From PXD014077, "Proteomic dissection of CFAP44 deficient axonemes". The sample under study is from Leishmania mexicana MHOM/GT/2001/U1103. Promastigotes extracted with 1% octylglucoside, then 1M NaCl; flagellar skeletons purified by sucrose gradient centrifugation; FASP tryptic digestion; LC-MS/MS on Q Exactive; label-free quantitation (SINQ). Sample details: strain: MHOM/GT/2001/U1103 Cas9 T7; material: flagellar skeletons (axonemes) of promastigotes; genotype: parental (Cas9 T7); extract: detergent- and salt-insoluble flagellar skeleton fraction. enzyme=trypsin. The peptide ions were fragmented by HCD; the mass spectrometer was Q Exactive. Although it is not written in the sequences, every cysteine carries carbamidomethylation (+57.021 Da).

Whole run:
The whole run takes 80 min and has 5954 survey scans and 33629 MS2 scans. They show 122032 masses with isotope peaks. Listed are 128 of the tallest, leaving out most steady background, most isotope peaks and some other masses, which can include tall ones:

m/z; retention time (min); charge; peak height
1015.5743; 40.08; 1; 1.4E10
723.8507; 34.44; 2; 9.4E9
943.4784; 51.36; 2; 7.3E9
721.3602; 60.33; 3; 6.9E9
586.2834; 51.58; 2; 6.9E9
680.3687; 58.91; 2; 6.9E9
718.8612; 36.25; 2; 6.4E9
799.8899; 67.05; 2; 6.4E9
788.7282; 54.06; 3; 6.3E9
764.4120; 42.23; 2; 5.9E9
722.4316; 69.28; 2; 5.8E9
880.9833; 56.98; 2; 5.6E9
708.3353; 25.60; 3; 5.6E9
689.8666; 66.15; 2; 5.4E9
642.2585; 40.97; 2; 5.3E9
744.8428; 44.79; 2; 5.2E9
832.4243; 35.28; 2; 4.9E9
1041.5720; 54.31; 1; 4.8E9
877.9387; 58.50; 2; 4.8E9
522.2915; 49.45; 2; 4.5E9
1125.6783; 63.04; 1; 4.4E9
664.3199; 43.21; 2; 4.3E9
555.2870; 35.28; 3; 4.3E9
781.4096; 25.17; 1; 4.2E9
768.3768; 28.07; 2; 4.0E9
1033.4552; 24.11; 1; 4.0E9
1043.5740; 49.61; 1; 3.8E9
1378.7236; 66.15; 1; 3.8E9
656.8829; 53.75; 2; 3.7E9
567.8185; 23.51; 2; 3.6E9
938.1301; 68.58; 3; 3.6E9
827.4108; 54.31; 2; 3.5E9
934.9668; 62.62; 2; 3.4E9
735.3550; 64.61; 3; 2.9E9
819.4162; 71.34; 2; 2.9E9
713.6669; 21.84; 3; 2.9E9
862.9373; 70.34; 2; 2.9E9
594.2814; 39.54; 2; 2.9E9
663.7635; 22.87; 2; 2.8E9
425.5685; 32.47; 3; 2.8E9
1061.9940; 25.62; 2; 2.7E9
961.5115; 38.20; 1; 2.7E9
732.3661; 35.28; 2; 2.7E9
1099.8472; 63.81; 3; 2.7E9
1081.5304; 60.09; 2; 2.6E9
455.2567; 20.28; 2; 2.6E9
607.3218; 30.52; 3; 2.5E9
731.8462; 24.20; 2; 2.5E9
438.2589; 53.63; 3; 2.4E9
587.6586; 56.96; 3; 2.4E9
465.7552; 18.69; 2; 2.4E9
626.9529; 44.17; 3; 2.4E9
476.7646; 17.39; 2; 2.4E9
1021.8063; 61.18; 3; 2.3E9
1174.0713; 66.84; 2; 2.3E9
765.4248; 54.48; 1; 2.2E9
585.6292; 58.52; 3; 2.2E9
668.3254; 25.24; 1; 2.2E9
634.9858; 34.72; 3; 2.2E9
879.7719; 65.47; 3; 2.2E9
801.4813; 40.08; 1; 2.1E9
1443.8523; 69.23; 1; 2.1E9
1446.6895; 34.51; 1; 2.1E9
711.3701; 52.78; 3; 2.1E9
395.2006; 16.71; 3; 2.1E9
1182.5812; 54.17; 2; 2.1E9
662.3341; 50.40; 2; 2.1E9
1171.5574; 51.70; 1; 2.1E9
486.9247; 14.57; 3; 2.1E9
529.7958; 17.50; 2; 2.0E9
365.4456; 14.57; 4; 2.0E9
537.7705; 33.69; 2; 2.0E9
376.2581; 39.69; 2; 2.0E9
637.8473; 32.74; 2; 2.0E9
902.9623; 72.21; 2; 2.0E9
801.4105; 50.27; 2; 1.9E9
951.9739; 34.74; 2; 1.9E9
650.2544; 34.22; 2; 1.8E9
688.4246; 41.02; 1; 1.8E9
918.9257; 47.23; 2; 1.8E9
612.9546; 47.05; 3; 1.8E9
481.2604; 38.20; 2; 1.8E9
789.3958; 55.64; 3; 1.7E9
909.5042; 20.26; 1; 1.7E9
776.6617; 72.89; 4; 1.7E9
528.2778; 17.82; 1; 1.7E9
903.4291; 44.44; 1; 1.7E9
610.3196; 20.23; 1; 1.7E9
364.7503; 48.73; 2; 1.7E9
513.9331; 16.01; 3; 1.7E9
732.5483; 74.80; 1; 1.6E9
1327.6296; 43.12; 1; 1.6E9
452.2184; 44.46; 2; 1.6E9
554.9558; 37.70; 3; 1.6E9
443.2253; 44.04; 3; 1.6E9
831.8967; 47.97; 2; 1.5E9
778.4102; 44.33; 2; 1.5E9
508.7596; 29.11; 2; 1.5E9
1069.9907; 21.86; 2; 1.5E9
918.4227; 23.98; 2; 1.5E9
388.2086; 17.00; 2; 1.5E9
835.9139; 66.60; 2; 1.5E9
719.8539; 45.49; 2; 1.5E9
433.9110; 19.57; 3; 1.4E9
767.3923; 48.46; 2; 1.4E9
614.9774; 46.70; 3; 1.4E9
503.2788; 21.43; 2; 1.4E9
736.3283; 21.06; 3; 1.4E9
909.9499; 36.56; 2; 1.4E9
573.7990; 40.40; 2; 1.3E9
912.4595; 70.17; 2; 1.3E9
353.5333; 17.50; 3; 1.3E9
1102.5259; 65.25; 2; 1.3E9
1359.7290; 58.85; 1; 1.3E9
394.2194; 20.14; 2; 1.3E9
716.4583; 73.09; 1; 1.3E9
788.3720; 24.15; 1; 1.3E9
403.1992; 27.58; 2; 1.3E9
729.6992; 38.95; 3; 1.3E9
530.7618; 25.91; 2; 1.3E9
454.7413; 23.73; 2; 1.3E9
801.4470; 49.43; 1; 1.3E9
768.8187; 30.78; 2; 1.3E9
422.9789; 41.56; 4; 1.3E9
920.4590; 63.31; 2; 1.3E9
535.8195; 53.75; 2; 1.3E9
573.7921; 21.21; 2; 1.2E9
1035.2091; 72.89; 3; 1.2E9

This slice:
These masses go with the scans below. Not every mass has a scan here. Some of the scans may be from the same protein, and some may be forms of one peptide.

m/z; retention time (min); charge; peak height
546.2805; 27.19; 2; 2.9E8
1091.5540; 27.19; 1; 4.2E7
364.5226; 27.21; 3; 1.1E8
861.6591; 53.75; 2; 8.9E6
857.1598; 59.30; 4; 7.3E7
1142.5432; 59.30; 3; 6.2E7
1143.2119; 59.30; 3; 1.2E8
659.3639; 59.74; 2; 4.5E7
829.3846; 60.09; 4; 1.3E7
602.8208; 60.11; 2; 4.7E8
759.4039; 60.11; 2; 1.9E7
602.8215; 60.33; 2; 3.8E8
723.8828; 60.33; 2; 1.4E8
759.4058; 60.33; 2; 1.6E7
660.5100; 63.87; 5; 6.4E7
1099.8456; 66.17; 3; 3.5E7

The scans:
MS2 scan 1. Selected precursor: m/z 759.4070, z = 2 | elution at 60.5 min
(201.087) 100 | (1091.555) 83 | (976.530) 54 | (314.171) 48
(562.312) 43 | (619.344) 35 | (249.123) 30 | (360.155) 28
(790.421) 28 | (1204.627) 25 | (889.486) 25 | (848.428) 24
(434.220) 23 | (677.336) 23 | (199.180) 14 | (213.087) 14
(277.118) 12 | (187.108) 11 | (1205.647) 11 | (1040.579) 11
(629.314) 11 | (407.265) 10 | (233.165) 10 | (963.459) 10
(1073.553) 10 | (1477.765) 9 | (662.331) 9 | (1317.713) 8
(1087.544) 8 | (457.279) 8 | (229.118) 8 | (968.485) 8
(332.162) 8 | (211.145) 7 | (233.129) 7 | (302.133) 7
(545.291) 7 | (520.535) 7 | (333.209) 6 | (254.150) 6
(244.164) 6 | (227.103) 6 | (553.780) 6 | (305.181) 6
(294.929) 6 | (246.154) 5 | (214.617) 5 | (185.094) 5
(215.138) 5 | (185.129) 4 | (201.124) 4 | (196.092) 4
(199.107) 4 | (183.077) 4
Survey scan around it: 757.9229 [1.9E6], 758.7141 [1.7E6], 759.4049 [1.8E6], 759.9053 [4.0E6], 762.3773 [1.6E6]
Best candidate: AELIDSVLDVCRK
Certainty: 0.99
Lower-ranked matches: none
From: Tubulin beta chain (LMXM_32_0794, E9B3R4)
Interpreted peaks:
183.077	b2-H2O+
187.108	SV internal
201.087	b2+
201.124	ID-CO internal
229.118	ID internal
302.133	DSV internal
314.171	b3+
545.291	y4-NH3+
562.312	y4+
629.314	b6+
677.336	y5+
790.421	y6+
889.486	y7+
976.530	y8+
1073.553	y9-H2O+
1091.555	y9+
1204.627	y10+
1317.713	y11+

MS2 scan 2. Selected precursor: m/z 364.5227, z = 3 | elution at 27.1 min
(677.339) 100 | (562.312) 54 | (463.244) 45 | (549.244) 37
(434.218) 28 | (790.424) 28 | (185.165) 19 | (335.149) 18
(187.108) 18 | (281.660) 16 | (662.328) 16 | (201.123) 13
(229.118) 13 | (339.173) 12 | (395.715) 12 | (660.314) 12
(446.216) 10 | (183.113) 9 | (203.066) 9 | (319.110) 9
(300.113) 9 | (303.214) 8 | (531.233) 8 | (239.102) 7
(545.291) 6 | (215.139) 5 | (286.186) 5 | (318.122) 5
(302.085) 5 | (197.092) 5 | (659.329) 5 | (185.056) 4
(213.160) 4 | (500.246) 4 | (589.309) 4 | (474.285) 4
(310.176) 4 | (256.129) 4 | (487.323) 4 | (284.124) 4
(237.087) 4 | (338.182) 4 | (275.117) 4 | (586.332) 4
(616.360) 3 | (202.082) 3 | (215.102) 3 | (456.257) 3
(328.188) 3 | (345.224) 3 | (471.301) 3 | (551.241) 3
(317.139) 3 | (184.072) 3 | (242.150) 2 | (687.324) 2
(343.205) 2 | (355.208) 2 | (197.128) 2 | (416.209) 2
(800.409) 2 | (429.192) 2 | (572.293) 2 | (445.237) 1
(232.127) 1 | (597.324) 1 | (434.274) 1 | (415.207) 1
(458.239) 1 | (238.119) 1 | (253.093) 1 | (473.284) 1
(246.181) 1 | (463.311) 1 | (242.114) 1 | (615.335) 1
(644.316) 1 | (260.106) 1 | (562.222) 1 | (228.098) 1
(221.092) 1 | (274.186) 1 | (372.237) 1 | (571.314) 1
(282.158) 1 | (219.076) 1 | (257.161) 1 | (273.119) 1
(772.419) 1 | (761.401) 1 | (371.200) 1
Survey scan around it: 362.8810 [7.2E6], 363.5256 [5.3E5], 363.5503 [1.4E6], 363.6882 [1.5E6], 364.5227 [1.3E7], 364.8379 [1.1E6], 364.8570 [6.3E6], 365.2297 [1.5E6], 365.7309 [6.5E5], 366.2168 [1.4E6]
Relative to scan 1, this peptide measures about 426.25 Da lighter. The peaks in common include scan 1's y4+, y5+ and y6+. Moved by the same mass: scan 1's b6+ to 203.066 (b2+ here), y7+ to 463.244 (y3+ here).
Best candidate: DSVLDVCRK
Certainty: 0.99
Lower-ranked matches: none
From: Tubulin beta chain (LMXM_32_0794, E9B3R4)
Interpreted peaks:
185.056	b2-H2O+
185.165	VL-CO internal
187.108	SV internal
201.123	LD-CO internal
203.066	b2+
213.160	VL internal
215.102	DV internal
229.118	LD internal
232.127	y3++
260.106	VC internal
281.660	y4++
284.124	b3-H2O+
286.186	y2-NH3+
303.214	y2+
317.139	CR internal
328.188	VLD internal
339.173	y5++
395.715	y6++
416.209	VCR internal
445.237	y3-H2O+
446.216	y3-NH3+
463.244	y3+
531.233	DVCR internal
545.291	y4-NH3+
562.312	y4+
659.329	y5-H2O+
660.314	y5-NH3+
677.339	y5+
772.419	y6-H2O+
790.424	y6+

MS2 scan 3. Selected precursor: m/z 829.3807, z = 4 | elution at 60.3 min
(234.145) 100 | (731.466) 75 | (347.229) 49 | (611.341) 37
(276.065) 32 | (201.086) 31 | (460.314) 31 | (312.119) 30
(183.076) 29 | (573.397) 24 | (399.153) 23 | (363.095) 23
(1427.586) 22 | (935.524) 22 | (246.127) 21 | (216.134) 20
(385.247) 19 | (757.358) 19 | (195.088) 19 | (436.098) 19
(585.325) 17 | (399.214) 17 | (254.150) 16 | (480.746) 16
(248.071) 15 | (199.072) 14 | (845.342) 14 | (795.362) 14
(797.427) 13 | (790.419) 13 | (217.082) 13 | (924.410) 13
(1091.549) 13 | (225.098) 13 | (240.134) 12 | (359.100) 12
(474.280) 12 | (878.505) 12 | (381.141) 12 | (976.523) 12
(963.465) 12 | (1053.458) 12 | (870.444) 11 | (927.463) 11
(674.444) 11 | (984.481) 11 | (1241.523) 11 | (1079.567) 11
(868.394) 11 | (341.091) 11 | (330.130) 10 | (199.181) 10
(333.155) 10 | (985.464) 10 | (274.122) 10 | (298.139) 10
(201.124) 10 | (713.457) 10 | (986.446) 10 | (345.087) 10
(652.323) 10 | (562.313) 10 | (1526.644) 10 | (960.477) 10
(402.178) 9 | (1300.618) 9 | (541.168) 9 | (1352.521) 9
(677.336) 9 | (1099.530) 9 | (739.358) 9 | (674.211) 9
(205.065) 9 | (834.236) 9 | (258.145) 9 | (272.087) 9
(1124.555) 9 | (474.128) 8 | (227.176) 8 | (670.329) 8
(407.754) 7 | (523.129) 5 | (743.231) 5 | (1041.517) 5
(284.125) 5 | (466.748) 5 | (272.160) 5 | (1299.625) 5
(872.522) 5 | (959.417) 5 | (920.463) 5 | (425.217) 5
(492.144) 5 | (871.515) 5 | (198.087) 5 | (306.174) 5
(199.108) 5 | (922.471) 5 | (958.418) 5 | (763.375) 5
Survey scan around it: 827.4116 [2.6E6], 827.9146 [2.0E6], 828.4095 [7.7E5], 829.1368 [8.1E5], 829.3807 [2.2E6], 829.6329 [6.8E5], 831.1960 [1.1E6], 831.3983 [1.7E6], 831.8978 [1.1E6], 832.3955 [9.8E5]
Best candidate: EAESCDCLQGFQLSHSLGGGTGSGM[Oxidation]GTLLISK selected as M+1
Certainty: 0.30
Lower-ranked matches: EAESCDCLQ[Deamidated]GFQLSHSLGGGTGSGM[Oxidation]GTLLISK - 0.30; EAESCDCLQGFQ[Deamidated]LSHSLGGGTGSGM[Oxidation]GTLLISK - 0.25
From: Tubulin beta chain (LMXM_32_0794, E9B3R4)
Interpreted peaks for the first candidate:
183.076	b2-H2O+
201.086	b2+
216.134	y2-H2O+
234.145	y2+
240.134	SLG-H2O internal
254.150	GTL-H2O internal
258.145	SLG internal
272.160	GTL internal
312.119	b3-H2O+
330.130	b3+
333.155	QGF internal
345.087	SCD-H2O internal
347.229	y3+
363.095	SCD internal
385.247	GTLL internal
399.153	b4-H2O+
402.178	CLQ internal
425.217	LSHS internal
436.098	CDC internal
460.314	y4+
523.129	SCDC internal
573.397	y5+
674.211	b6-H2O+
674.444	y6+
713.457	y7-H2O+
731.466	y7+
834.236	b7-H2O+
878.505	y8+
935.524	y9+
1079.567	y11+

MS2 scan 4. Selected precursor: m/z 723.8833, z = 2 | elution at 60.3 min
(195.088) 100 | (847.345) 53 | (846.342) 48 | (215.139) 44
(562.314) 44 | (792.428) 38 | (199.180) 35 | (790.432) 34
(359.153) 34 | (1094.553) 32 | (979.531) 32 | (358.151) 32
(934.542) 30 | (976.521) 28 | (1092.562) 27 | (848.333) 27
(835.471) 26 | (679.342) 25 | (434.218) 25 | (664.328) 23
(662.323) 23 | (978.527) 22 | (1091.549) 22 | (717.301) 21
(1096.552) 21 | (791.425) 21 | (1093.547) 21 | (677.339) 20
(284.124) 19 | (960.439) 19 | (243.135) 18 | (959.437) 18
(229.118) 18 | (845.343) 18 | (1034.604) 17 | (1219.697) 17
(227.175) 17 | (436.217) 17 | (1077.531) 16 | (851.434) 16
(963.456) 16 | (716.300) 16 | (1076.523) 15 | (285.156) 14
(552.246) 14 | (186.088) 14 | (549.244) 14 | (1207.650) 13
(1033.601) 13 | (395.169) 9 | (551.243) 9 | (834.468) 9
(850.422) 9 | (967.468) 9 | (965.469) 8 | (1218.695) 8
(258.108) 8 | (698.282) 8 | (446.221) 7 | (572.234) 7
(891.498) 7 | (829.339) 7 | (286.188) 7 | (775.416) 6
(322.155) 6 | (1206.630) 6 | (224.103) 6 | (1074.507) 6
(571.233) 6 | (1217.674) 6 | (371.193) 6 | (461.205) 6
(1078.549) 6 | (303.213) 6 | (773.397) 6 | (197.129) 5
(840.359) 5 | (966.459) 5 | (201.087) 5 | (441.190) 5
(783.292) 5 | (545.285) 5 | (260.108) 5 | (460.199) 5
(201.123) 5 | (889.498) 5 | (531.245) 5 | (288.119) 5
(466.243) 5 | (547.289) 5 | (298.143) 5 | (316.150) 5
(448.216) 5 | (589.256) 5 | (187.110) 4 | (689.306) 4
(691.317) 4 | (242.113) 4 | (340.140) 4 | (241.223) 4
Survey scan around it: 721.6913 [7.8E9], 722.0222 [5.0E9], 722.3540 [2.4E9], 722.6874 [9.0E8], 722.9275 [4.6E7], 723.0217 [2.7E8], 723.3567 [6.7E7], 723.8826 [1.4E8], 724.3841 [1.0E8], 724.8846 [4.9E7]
Against scan 1, this peptide measures about 71.05 Da lighter. The two peak together, so the shorter may have broken off the longer in the ion source. Recurring here: that scan's y4+, y5+, y6+, y7+, y8+ and y9+.
Best candidate: ELIDSVLDVCRK
Certainty: 0.99
Lower-ranked matches: none
From: Tubulin beta chain (LMXM_32_0794, E9B3R4)
Interpreted peaks:
215.139	a2+
243.135	b2+
286.188	y2-NH3+
303.213	y2+
446.221	y3-NH3+
545.285	y4-NH3+
562.314	y4+
677.339	y5+
773.397	y6-NH3+
790.432	y6+
889.498	y7+
976.521	y8+
1074.507	y9-NH3+
1091.549	y9+

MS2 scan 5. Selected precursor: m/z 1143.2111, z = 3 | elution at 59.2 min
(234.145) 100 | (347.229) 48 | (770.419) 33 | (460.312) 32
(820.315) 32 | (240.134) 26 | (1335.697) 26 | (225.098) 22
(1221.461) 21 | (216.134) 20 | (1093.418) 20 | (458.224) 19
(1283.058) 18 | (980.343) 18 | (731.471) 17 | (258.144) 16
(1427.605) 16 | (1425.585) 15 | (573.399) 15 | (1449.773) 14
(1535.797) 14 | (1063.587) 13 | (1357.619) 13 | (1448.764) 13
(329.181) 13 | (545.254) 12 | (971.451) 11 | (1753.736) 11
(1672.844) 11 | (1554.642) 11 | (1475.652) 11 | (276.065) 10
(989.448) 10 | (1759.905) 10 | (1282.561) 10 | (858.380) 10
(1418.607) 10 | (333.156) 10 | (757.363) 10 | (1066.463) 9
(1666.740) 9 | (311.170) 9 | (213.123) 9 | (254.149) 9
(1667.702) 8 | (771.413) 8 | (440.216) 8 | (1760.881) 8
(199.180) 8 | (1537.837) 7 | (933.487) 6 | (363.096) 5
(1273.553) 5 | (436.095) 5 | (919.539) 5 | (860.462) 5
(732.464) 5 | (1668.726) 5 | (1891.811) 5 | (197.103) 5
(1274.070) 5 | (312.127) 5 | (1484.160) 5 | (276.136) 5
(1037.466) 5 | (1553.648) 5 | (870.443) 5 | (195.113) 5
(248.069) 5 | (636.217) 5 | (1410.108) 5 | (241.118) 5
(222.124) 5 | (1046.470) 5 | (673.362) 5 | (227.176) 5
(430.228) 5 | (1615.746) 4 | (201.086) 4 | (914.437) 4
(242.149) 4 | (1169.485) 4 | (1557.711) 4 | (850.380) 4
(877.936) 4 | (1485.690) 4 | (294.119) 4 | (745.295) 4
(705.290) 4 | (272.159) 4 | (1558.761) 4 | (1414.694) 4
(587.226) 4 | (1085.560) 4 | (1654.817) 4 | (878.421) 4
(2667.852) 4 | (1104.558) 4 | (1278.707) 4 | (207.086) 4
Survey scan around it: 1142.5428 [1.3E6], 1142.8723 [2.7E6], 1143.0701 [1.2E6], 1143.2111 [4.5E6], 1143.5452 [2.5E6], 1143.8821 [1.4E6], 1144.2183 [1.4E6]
Best candidate: KEAESCDCLQGFQLSHSLGGGTGSGMGTLLISK selected as M+2
Certainty: 0.60
Lower-ranked matches: KEAESCDCLQGFQ[Deamidated]LSHSLGGGTGSGMGTLLISK selected as M+1 - 0.35
From: Tubulin beta chain (LMXM_32_0794, E9B3R4)
Interpreted peaks for the first candidate:
197.103	SH-CO internal
199.180	LL-CO internal
201.086	EA internal
207.086	SH-H2O internal
216.134	y2-H2O+
225.098	SH internal
227.176	LL internal
234.145	y2+
240.134	b2-H2O+
241.118	b2-NH3+
242.149	LQ internal
248.069	SC internal
254.149	GTL-H2O internal
258.144	b2+
272.159	GTL internal
276.065	CD internal
276.136	FQ internal
311.170	b3-H2O+
329.181	b3+
333.156	QGF internal
347.229	y3+
363.096	SCD internal
430.228	a4+
436.095	CDC internal
440.216	b4-H2O+
458.224	b4+
460.312	y4+
545.254	b5+
573.399	y5+
705.290	b6+
731.471	y7+
820.315	b7+
919.539	y9+
980.343	b8+
1037.466	b18-NH3++
1063.587	y11+
1093.418	b9+
1273.553	b25-H2O++
1274.070	b25-NH3++
1282.561	b25++
1283.058	b25++ iso1
1335.697	y15+
1418.607	b28-NH3++
1425.585	b12+
1448.764	y16+
1449.773	y16+ iso1
1535.797	y17+
1553.648	b13+
1554.642	b13+ iso1
1666.740	b14+
1672.844	y18+
1753.736	b15+
1759.905	y19+

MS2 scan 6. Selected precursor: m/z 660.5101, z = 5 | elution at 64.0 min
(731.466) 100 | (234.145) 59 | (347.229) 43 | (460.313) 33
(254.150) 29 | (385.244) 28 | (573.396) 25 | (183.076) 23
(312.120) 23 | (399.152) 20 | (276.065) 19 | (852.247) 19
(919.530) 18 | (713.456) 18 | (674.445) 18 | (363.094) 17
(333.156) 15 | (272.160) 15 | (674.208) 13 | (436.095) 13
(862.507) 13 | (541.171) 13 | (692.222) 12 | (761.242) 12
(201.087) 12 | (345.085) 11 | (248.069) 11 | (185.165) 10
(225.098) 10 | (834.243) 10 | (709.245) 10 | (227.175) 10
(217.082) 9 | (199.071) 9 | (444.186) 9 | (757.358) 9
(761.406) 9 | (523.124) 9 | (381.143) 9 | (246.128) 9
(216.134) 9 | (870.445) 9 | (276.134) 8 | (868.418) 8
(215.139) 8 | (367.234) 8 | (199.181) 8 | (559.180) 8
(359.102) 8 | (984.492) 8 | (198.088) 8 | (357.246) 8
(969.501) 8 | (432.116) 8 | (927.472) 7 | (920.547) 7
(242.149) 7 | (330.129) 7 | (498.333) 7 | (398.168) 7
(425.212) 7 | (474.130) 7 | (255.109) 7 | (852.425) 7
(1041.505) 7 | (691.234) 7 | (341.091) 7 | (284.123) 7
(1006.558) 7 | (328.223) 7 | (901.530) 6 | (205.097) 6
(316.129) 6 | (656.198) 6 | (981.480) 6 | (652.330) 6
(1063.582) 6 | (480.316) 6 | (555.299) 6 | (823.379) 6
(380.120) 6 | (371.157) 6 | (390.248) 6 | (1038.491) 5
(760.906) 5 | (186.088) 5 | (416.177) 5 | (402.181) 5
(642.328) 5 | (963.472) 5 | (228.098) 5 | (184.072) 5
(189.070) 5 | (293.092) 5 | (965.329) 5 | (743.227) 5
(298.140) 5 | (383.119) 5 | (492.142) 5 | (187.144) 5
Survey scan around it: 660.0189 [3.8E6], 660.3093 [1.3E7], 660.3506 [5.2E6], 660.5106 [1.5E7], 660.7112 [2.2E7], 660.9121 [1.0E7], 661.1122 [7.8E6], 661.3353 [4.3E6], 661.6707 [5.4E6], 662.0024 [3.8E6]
Best candidate: EAESCDCLQGFQLSHSLGGGTGSGMGTLLISK selected as M+1
Certainty: 0.85
Lower-ranked matches: none
From: Tubulin beta chain (LMXM_32_0794, E9B3R4)
Interpreted peaks:
183.076	b2-H2O+
186.088	QG internal
187.144	TL-CO internal
189.070	GM internal
199.071	ES-H2O internal
199.181	LL-CO internal
201.087	b2+
205.097	GF internal
215.139	TL internal
216.134	y2-H2O+
217.082	ES internal
225.098	SH internal
227.175	LL internal
234.145	y2+
242.149	LQ internal
248.069	SC internal
254.150	GTL-H2O internal
272.160	GTL internal
276.065	CD internal
276.134	FQ internal
312.120	b3-H2O+
328.223	TLL internal
330.129	b3+
333.156	QGF internal
345.085	SCD-H2O internal
347.229	y3+
363.094	SCD internal
385.244	GTLL internal
399.152	b4-H2O+
402.181	CLQ internal
425.212	LSHS internal
436.095	CDC internal
460.313	y4+
492.142	ESCD internal
523.124	SCDC internal
559.180	b5-H2O+
573.396	y5+
674.208	b6-H2O+
674.445	y6+
692.222	b6+
713.456	y7-H2O+
731.466	y7+
834.243	b7-H2O+
852.247	b7+
862.507	y8+
919.530	y9+
965.329	b8+
1006.558	y10+
1063.582	y11+

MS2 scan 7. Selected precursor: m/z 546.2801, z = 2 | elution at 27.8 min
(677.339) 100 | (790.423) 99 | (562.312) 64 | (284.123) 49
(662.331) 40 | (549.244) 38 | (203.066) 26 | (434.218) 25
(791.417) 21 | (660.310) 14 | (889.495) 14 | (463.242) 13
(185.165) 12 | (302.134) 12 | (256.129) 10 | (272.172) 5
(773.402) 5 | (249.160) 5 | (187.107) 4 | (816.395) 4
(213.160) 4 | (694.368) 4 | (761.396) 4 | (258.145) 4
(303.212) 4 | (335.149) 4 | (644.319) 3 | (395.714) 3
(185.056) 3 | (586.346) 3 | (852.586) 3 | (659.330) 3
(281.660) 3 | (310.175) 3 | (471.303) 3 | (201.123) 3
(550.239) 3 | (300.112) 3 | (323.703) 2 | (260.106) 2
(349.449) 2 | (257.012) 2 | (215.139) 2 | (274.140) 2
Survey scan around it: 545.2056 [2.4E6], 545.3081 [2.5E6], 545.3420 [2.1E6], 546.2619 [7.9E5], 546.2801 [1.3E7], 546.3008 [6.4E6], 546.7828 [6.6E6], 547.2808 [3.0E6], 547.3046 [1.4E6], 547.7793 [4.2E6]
Same neutral mass as scan 2, in a different charge state. The peaks in common include that scan's b2+, y2+, y3+, y4+, y4++, y5+, y6+ and y6++.
Best candidate: DSVLDVCRK
Certainty: 0.99
Lower-ranked matches: none
From: Tubulin beta chain (LMXM_32_0794, E9B3R4)
Interpreted peaks:
185.056	b2-H2O+
185.165	VL-CO internal
187.107	SV internal
203.066	b2+
213.160	VL internal
260.106	VC internal
274.140	a3+
281.660	y4++
284.123	b3-H2O+
302.134	b3+
303.212	y2+
395.714	y6++
463.242	y3+
562.312	y4+
659.330	y5-H2O+
660.310	y5-NH3+
677.339	y5+
773.402	y6-NH3+
790.423	y6+
889.495	y7+

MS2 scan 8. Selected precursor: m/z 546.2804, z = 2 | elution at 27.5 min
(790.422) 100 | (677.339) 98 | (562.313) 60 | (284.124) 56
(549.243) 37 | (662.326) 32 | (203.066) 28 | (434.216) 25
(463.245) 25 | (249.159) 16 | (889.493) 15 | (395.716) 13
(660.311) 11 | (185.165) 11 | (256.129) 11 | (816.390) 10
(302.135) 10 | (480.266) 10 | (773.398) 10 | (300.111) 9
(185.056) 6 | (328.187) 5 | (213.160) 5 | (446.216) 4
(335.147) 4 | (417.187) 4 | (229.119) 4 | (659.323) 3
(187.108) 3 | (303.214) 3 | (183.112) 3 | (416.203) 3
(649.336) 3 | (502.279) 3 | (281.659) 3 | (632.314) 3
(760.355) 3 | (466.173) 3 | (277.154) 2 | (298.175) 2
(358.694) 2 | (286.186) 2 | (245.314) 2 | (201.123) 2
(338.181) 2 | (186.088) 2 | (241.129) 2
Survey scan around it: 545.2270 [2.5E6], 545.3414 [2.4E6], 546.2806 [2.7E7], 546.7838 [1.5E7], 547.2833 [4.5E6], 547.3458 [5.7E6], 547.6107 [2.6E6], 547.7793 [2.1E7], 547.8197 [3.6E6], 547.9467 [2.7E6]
Same neutral mass as scan 2, in a different charge state and at about the same time. The peaks in common include that scan's b2+, y2+, y3+, y4+, y4++, y5+, y6+ and y6++.
Best candidate: DSVLDVCRK
Certainty: 0.99
Lower-ranked matches: none
From: Tubulin beta chain (LMXM_32_0794, E9B3R4)
Interpreted peaks:
185.056	b2-H2O+
185.165	VL-CO internal
187.108	SV internal
201.123	LD-CO internal
203.066	b2+
213.160	VL internal
229.119	LD internal
281.659	y4++
284.124	b3-H2O+
286.186	y2-NH3+
302.135	b3+
303.214	y2+
328.187	VLD internal
395.716	y6++
446.216	y3-NH3+
463.245	y3+
562.313	y4+
659.323	y5-H2O+
660.311	y5-NH3+
677.339	y5+
773.398	y6-NH3+
790.422	y6+
889.493	y7+

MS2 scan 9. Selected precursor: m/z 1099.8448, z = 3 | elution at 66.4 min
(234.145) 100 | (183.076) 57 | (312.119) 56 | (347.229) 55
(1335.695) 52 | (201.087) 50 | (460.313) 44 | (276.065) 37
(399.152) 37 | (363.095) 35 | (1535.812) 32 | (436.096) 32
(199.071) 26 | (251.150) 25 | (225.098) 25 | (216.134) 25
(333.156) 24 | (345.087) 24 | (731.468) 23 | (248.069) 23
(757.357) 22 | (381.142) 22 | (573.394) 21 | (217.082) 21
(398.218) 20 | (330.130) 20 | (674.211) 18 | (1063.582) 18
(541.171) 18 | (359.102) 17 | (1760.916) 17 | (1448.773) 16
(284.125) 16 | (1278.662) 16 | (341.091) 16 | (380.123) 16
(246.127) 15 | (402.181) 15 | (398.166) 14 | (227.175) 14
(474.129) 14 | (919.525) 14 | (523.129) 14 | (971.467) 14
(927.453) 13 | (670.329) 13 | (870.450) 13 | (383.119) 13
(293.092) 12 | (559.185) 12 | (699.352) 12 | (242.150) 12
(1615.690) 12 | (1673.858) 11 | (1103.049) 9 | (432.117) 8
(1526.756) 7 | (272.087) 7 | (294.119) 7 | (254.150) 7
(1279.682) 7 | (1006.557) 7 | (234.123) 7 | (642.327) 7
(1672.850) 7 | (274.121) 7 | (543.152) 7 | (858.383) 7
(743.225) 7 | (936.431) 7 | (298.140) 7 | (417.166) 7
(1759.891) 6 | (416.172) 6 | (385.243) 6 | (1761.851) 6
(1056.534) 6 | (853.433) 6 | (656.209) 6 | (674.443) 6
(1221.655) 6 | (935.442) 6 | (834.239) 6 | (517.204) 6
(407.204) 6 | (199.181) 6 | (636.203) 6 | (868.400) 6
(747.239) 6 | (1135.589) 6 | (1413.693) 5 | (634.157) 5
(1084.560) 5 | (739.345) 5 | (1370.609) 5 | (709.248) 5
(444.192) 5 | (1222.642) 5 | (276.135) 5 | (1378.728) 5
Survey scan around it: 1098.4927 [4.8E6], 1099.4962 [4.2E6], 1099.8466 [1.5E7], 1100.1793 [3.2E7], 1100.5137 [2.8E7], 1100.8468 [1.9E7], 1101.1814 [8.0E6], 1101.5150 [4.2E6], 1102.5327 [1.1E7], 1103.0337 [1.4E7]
Best candidate: EAESCDCLQGFQLSHSLGGGTGSGMGTLLISK
Certainty: 0.99
Lower-ranked matches: none
From: Tubulin beta chain (LMXM_32_0794, E9B3R4)
Interpreted peaks:
183.076	b2-H2O+
199.071	ES-H2O internal
199.181	LL-CO internal
201.087	b2+
216.134	y2-H2O+
217.082	ES internal
225.098	SH internal
227.175	LL internal
234.145	y2+
242.150	LQ internal
246.127	CL-CO internal
248.069	SC internal
274.121	CL internal
276.065	CD internal
276.135	FQ internal
312.119	b3-H2O+
330.130	b3+
333.156	QGF internal
345.087	SCD-H2O internal
347.229	y3+
363.095	SCD internal
385.243	GTLL internal
399.152	b4-H2O+
402.181	CLQ internal
417.166	b4+
436.096	CDC internal
460.313	y4+
517.204	DCLQ internal
523.129	SCDC internal
559.185	b5-H2O+
573.394	y5+
674.211	b6-H2O+
674.443	y6+
731.468	y7+
834.239	b7-H2O+
919.525	y9+
1006.557	y10+
1063.582	y11+
1221.655	y13+
1278.662	y14+
1335.695	y15+
1448.773	y16+
1535.812	y17+
1672.850	y18+
1673.858	y18+ iso1
1759.891	y19+

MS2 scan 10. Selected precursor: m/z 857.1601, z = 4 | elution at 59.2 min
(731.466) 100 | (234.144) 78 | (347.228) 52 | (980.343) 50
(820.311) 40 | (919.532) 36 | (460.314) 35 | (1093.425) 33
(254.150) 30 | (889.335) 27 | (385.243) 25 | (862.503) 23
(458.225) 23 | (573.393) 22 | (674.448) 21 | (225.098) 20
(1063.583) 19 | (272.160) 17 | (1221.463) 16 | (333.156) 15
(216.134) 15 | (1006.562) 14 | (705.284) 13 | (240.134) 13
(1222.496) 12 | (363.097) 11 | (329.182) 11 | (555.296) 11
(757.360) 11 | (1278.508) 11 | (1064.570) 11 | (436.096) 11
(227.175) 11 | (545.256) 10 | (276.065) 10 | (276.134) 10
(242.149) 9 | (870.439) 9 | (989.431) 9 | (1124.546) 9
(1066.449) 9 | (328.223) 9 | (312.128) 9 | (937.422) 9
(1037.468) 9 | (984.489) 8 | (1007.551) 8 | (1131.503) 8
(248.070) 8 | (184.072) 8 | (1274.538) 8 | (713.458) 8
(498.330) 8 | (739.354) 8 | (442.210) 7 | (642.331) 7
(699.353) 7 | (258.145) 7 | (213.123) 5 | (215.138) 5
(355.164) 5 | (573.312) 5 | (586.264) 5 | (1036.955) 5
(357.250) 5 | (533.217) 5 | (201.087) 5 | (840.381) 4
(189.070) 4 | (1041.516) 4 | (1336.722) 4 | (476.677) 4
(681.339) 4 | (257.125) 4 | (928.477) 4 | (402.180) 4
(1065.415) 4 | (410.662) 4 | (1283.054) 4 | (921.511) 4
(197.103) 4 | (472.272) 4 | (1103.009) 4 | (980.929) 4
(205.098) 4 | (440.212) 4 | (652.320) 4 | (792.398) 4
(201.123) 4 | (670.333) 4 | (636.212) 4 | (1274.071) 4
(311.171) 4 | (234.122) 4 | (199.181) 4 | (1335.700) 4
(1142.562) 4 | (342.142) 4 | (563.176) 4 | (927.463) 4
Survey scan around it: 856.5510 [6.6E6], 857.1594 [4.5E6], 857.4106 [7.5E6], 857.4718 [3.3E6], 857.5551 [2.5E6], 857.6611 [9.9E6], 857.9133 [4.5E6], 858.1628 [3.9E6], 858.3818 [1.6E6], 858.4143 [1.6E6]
Compared with scan 9, this peptide measures about 128.10 Da heavier. Recurring here: scan 9's y4+, y5+, y6+, y7+, y9+, y10+, y11+ and y15+. Shifted by that mass: that scan's b2+ to 329.182 (b3+ here), b3+ to 458.225 (b4+ here), b4+ to 545.256 (b5+ here).
Best candidate: KEAESCDCLQGFQLSHSLGGGTGSGMGTLLISK
Certainty: 0.99
Lower-ranked matches: none
From: Tubulin beta chain (LMXM_32_0794, E9B3R4)
Interpreted peaks:
189.070	GM internal
197.103	SH-CO internal
199.181	LL-CO internal
201.087	EA internal
201.123	LS internal
205.098	GF internal
215.138	TL internal
216.134	y2-H2O+
225.098	SH internal
227.175	LL internal
234.144	y2+
240.134	b2-H2O+
242.149	LQ internal
248.070	SC internal
254.150	GTL-H2O internal
258.145	b2+
272.160	GTL internal
276.065	CD internal
276.134	FQ internal
311.171	b3-H2O+
312.128	SHS internal
328.223	TLL internal
329.182	b3+
333.156	QGF internal
347.228	y3+
363.097	SCD internal
385.243	GTLL internal
402.180	CLQ internal
410.662	b7++
436.096	CDC internal
440.212	b4-H2O+
458.225	b4+
460.314	y4+
545.256	b5+
573.393	y5+
674.448	y6+
705.284	b6+
713.458	y7-H2O+
731.466	y7+
820.311	b7+
862.503	y8+
919.532	y9+
928.477	y20-NH3++
980.343	b8+
980.929	b17-NH3++
989.431	b17++
1006.562	y10+
1036.955	b18-H2O++
1037.468	b18-NH3++
1063.583	y11+
1093.425	b9+
1103.009	b20++
1131.503	b21++
1221.463	b10+
1274.071	b25-NH3++
1278.508	b11+
1335.700	y15+

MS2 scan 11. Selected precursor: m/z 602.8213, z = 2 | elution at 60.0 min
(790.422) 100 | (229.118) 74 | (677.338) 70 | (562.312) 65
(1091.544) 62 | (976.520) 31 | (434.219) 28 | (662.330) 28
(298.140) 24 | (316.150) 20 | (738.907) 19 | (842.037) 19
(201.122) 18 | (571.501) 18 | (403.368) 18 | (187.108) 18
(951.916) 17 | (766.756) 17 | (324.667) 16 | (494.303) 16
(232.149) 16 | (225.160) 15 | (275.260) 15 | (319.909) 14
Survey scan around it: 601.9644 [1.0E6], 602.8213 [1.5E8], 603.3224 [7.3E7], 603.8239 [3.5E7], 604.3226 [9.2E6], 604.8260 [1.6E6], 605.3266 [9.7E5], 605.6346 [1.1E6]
Against scan 2, the neutral mass is about 113.08 Da heavier. Recurring here: that scan's y4+, y5+ and y6+. Shifted by that mass: that scan's b2+ to 316.150 (b3+ here).
Best candidate: IDSVLDVCRK
Certainty: 0.99
Lower-ranked matches: none
From: Tubulin beta chain (LMXM_32_0794, E9B3R4)
Interpreted peaks:
187.108	SV internal
201.122	a2+
229.118	b2+
298.140	b3-H2O+
316.150	b3+
562.312	y4+
677.338	y5+
790.422	y6+
976.520	y8+
1091.544	y9+

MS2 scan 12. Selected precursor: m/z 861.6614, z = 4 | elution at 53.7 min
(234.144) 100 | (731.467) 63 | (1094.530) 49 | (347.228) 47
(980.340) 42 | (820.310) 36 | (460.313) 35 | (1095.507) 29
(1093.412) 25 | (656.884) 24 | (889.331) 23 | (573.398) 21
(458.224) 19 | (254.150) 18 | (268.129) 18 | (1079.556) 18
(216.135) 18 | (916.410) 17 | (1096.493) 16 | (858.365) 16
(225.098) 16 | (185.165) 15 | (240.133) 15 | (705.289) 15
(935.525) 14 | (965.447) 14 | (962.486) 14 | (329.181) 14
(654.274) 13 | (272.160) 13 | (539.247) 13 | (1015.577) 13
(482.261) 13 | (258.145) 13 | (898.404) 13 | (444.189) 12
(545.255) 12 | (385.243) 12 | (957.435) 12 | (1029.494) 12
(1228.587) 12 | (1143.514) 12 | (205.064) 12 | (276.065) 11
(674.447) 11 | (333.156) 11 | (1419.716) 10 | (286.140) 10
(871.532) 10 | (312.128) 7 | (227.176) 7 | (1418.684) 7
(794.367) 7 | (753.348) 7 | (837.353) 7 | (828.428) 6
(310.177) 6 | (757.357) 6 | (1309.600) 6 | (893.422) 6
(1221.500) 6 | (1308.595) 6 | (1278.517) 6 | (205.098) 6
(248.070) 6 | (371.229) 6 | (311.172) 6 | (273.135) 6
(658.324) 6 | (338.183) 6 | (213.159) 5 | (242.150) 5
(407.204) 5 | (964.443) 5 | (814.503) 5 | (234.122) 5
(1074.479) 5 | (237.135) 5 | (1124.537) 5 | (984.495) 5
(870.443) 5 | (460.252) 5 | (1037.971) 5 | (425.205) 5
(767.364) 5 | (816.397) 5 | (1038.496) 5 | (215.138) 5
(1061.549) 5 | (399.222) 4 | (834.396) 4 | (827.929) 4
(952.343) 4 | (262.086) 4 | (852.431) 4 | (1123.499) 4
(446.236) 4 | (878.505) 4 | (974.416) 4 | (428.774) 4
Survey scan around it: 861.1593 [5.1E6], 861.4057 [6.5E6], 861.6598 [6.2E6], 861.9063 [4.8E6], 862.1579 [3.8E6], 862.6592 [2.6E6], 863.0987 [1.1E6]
Best candidate: KEAESCDCLQGFQLSHSLGGGTGSGM[Oxidation]GTLLISK selected as M+2
Certainty: 0.99
Lower-ranked matches: none
From: Tubulin beta chain (LMXM_32_0794, E9B3R4)
Interpreted peaks:
205.064	GM[Oxidation] internal
205.098	GF internal
215.138	TL internal
216.135	y2-H2O+
225.098	SH internal
227.176	LL internal
234.144	y2+
240.133	b2-H2O+
242.150	LQ internal
248.070	SC internal
254.150	GTL-H2O internal
258.145	b2+
262.086	GM[Oxidation]G internal
272.160	GTL internal
273.135	b5++
276.065	CD internal
311.172	b3-H2O+
312.128	SHS internal
329.181	b3+
333.156	QGF internal
338.183	LSH internal
347.228	y3+
385.243	GTLL internal
458.224	b4+
460.313	y4+
545.255	b5+
573.398	y5+
674.447	y6+
705.289	b6+
731.467	y7+
814.503	y8-CH4SO+
820.310	b7+
878.505	y8+
935.525	y9+
980.340	b8+
1015.577	y11-CH4SO+
1038.496	y30+++
1061.549	y11-H2O+
1074.479	b19++
1093.412	b9+
1221.500	b10+
1278.517	b11+

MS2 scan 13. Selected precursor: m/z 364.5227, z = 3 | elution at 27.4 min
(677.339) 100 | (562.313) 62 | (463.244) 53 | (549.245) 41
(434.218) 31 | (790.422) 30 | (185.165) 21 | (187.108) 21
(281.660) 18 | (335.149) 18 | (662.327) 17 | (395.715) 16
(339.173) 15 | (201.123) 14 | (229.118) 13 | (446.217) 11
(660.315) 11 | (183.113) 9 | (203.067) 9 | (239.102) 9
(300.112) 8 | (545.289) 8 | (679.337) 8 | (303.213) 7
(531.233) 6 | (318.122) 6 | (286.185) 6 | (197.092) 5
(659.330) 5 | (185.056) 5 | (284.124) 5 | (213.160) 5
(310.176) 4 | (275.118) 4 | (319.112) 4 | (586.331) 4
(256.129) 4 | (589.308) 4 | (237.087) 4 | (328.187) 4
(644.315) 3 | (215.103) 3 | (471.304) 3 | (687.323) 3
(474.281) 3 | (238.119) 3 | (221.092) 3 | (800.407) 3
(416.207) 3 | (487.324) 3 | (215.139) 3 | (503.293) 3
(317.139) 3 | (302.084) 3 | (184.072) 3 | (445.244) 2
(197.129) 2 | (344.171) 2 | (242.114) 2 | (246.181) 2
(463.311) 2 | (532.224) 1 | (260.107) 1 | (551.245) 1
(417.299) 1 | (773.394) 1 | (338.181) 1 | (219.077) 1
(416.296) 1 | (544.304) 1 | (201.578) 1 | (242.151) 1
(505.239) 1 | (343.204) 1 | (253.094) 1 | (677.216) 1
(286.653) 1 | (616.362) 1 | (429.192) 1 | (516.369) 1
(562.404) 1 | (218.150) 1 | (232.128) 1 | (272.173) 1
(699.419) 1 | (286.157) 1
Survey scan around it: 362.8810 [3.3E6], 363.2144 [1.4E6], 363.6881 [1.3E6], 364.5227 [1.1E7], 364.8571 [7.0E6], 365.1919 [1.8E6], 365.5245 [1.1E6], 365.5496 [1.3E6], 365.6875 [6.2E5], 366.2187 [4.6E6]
The same precursor as scan 2 and at about the same time. The peaks in common include scan 2's y3+, y3++, y4+, y4++, y5+, y5++, y6+ and y6++.
Best candidate: DSVLDVCRK
Certainty: 0.99
Lower-ranked matches: none
From: Tubulin beta chain (LMXM_32_0794, E9B3R4)
Interpreted peaks:
185.056	b2-H2O+
185.165	VL-CO internal
187.108	SV internal
201.123	LD-CO internal
203.067	b2+
213.160	VL internal
215.103	DV internal
229.118	LD internal
232.128	y3++
260.107	VC internal
281.660	y4++
284.124	b3-H2O+
286.185	y2-NH3+
303.213	y2+
317.139	CR internal
328.187	VLD internal
339.173	y5++
395.715	y6++
416.207	VCR internal
446.217	y3-NH3+
463.244	y3+
531.233	DVCR internal
544.304	y4-H2O+
545.289	y4-NH3+
562.313	y4+
659.330	y5-H2O+
660.315	y5-NH3+
677.339	y5+
773.394	y6-NH3+
790.422	y6+

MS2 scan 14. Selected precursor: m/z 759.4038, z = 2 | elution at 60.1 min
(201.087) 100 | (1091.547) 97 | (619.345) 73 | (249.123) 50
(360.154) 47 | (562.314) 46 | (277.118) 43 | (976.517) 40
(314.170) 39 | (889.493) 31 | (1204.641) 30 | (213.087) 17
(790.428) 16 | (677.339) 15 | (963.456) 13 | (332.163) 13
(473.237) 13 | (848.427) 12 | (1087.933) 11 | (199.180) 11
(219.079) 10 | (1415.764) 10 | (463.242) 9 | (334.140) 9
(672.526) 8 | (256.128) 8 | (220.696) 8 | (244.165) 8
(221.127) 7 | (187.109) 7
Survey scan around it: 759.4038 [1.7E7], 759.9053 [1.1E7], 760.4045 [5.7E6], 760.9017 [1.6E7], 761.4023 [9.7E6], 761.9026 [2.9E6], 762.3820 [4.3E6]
Same precursor as scan 1 and at about the same time. The peaks in common include that scan's b3+, y4+, y5+, y6+, y7+, y8+, y9+ and y10+.
Best candidate: AELIDSVLDVCRK
Certainty: 0.99
Lower-ranked matches: none
From: Tubulin beta chain (LMXM_32_0794, E9B3R4)
Interpreted peaks:
187.109	SV internal
201.087	b2+
314.170	b3+
463.242	y3+
562.314	y4+
677.339	y5+
790.428	y6+
889.493	y7+
976.517	y8+
1091.547	y9+
1204.641	y10+

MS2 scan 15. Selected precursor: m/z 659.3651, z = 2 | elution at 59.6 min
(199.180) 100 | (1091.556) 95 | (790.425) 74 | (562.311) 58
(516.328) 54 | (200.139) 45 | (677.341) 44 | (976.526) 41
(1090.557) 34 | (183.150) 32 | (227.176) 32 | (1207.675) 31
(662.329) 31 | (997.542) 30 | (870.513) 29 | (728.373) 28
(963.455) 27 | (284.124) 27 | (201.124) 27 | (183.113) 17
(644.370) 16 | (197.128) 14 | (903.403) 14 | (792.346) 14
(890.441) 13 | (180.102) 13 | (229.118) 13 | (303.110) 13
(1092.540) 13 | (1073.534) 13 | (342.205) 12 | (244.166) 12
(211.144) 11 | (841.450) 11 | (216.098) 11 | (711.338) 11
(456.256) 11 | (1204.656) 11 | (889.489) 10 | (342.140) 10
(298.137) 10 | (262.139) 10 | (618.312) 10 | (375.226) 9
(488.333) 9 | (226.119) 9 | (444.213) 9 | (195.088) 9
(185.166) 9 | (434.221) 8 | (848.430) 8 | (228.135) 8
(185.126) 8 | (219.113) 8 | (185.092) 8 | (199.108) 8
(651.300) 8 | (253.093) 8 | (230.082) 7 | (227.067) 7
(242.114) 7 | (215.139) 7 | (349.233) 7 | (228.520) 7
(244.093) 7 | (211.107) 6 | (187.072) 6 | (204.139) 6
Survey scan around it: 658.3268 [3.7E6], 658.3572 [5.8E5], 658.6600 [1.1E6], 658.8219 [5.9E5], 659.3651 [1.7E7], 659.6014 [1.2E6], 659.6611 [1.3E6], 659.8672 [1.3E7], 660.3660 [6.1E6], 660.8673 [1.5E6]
Relative to scan 11, the neutral mass is about 113.09 Da heavier. Recurring here: that scan's y4+, y5+, y6+, y8+ and y9+. Shifted by that mass: that scan's b2+ to 342.205 (b3+ here).
Best candidate: LIDSVLDVCRK
Certainty: 0.99
Lower-ranked matches: none
From: Tubulin beta chain (LMXM_32_0794, E9B3R4)
Interpreted peaks:
199.180	a2+
227.176	b2+
342.205	b3+
562.311	y4+
677.341	y5+
790.425	y6+
889.489	y7+
976.526	y8+
1073.534	y9-H2O+
1091.556	y9+
1204.656	y10+

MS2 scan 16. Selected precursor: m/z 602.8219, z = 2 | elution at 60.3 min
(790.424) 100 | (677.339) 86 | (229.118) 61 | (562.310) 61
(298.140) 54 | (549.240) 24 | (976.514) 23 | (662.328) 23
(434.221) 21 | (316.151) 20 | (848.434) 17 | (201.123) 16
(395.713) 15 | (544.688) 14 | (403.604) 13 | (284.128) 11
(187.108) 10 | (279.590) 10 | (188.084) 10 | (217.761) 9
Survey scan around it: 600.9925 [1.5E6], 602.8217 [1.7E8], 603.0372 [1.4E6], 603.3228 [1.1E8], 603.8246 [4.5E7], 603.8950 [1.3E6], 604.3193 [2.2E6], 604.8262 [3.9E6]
Same precursor as scan 11 and at about the same time. The peaks in common include that scan's b2+, b3+, y4+, y5+, y6+ and y8+.
Best candidate: IDSVLDVCRK
Certainty: 0.99
Lower-ranked matches: none
From: Tubulin beta chain (LMXM_32_0794, E9B3R4)
Interpreted peaks:
187.108	SV internal
201.123	a2+
229.118	b2+
298.140	b3-H2O+
316.151	b3+
395.713	y6++
562.310	y4+
677.339	y5+
790.424	y6+
976.514	y8+

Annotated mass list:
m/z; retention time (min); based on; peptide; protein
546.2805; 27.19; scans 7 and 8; DSVLDVCRK; Tubulin beta chain (E9B3R4)
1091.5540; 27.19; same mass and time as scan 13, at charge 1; DSVLDVCRK; Tubulin beta chain (E9B3R4)
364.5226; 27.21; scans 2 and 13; DSVLDVCRK; Tubulin beta chain (E9B3R4)
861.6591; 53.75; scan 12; KEAESCDCLQGFQLSHSLGGGTGSGM[Oxidation]GTLLISK selected as M+2; Tubulin beta chain (E9B3R4)
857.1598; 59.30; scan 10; KEAESCDCLQGFQLSHSLGGGTGSGMGTLLISK; Tubulin beta chain (E9B3R4)
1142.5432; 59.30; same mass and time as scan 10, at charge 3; KEAESCDCLQGFQLSHSLGGGTGSGMGTLLISK; Tubulin beta chain (E9B3R4)
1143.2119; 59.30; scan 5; KEAESCDCLQGFQLSHSLGGGTGSGMGTLLISK selected as M+2 (uncertain); Tubulin beta chain (E9B3R4)
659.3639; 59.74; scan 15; LIDSVLDVCRK; Tubulin beta chain (E9B3R4)
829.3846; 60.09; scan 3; EAESCDCLQGFQLSHSLGGGTGSGM[Oxidation]GTLLISK selected as M+1 (uncertain); Tubulin beta chain (E9B3R4)
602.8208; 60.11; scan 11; IDSVLDVCRK; Tubulin beta chain (E9B3R4)
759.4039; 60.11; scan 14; AELIDSVLDVCRK; Tubulin beta chain (E9B3R4)
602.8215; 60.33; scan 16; IDSVLDVCRK; Tubulin beta chain (E9B3R4)
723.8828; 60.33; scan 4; ELIDSVLDVCRK; Tubulin beta chain (E9B3R4)
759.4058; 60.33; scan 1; AELIDSVLDVCRK; Tubulin beta chain (E9B3R4)
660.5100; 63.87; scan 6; EAESCDCLQGFQLSHSLGGGTGSGMGTLLISK selected as M+1; Tubulin beta chain (E9B3R4)
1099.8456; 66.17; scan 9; EAESCDCLQGFQLSHSLGGGTGSGMGTLLISK; Tubulin beta chain (E9B3R4)

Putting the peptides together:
- Scans 1, 2, 3, 4, 5, 6, 7, 8, 9, 10, 11, 12, 13, 14, 15 and 16: 7 peptides of Tubulin beta chain (LMXM_32_0794, E9B3R4). These scans cover residues 160-204 of its 493 residues.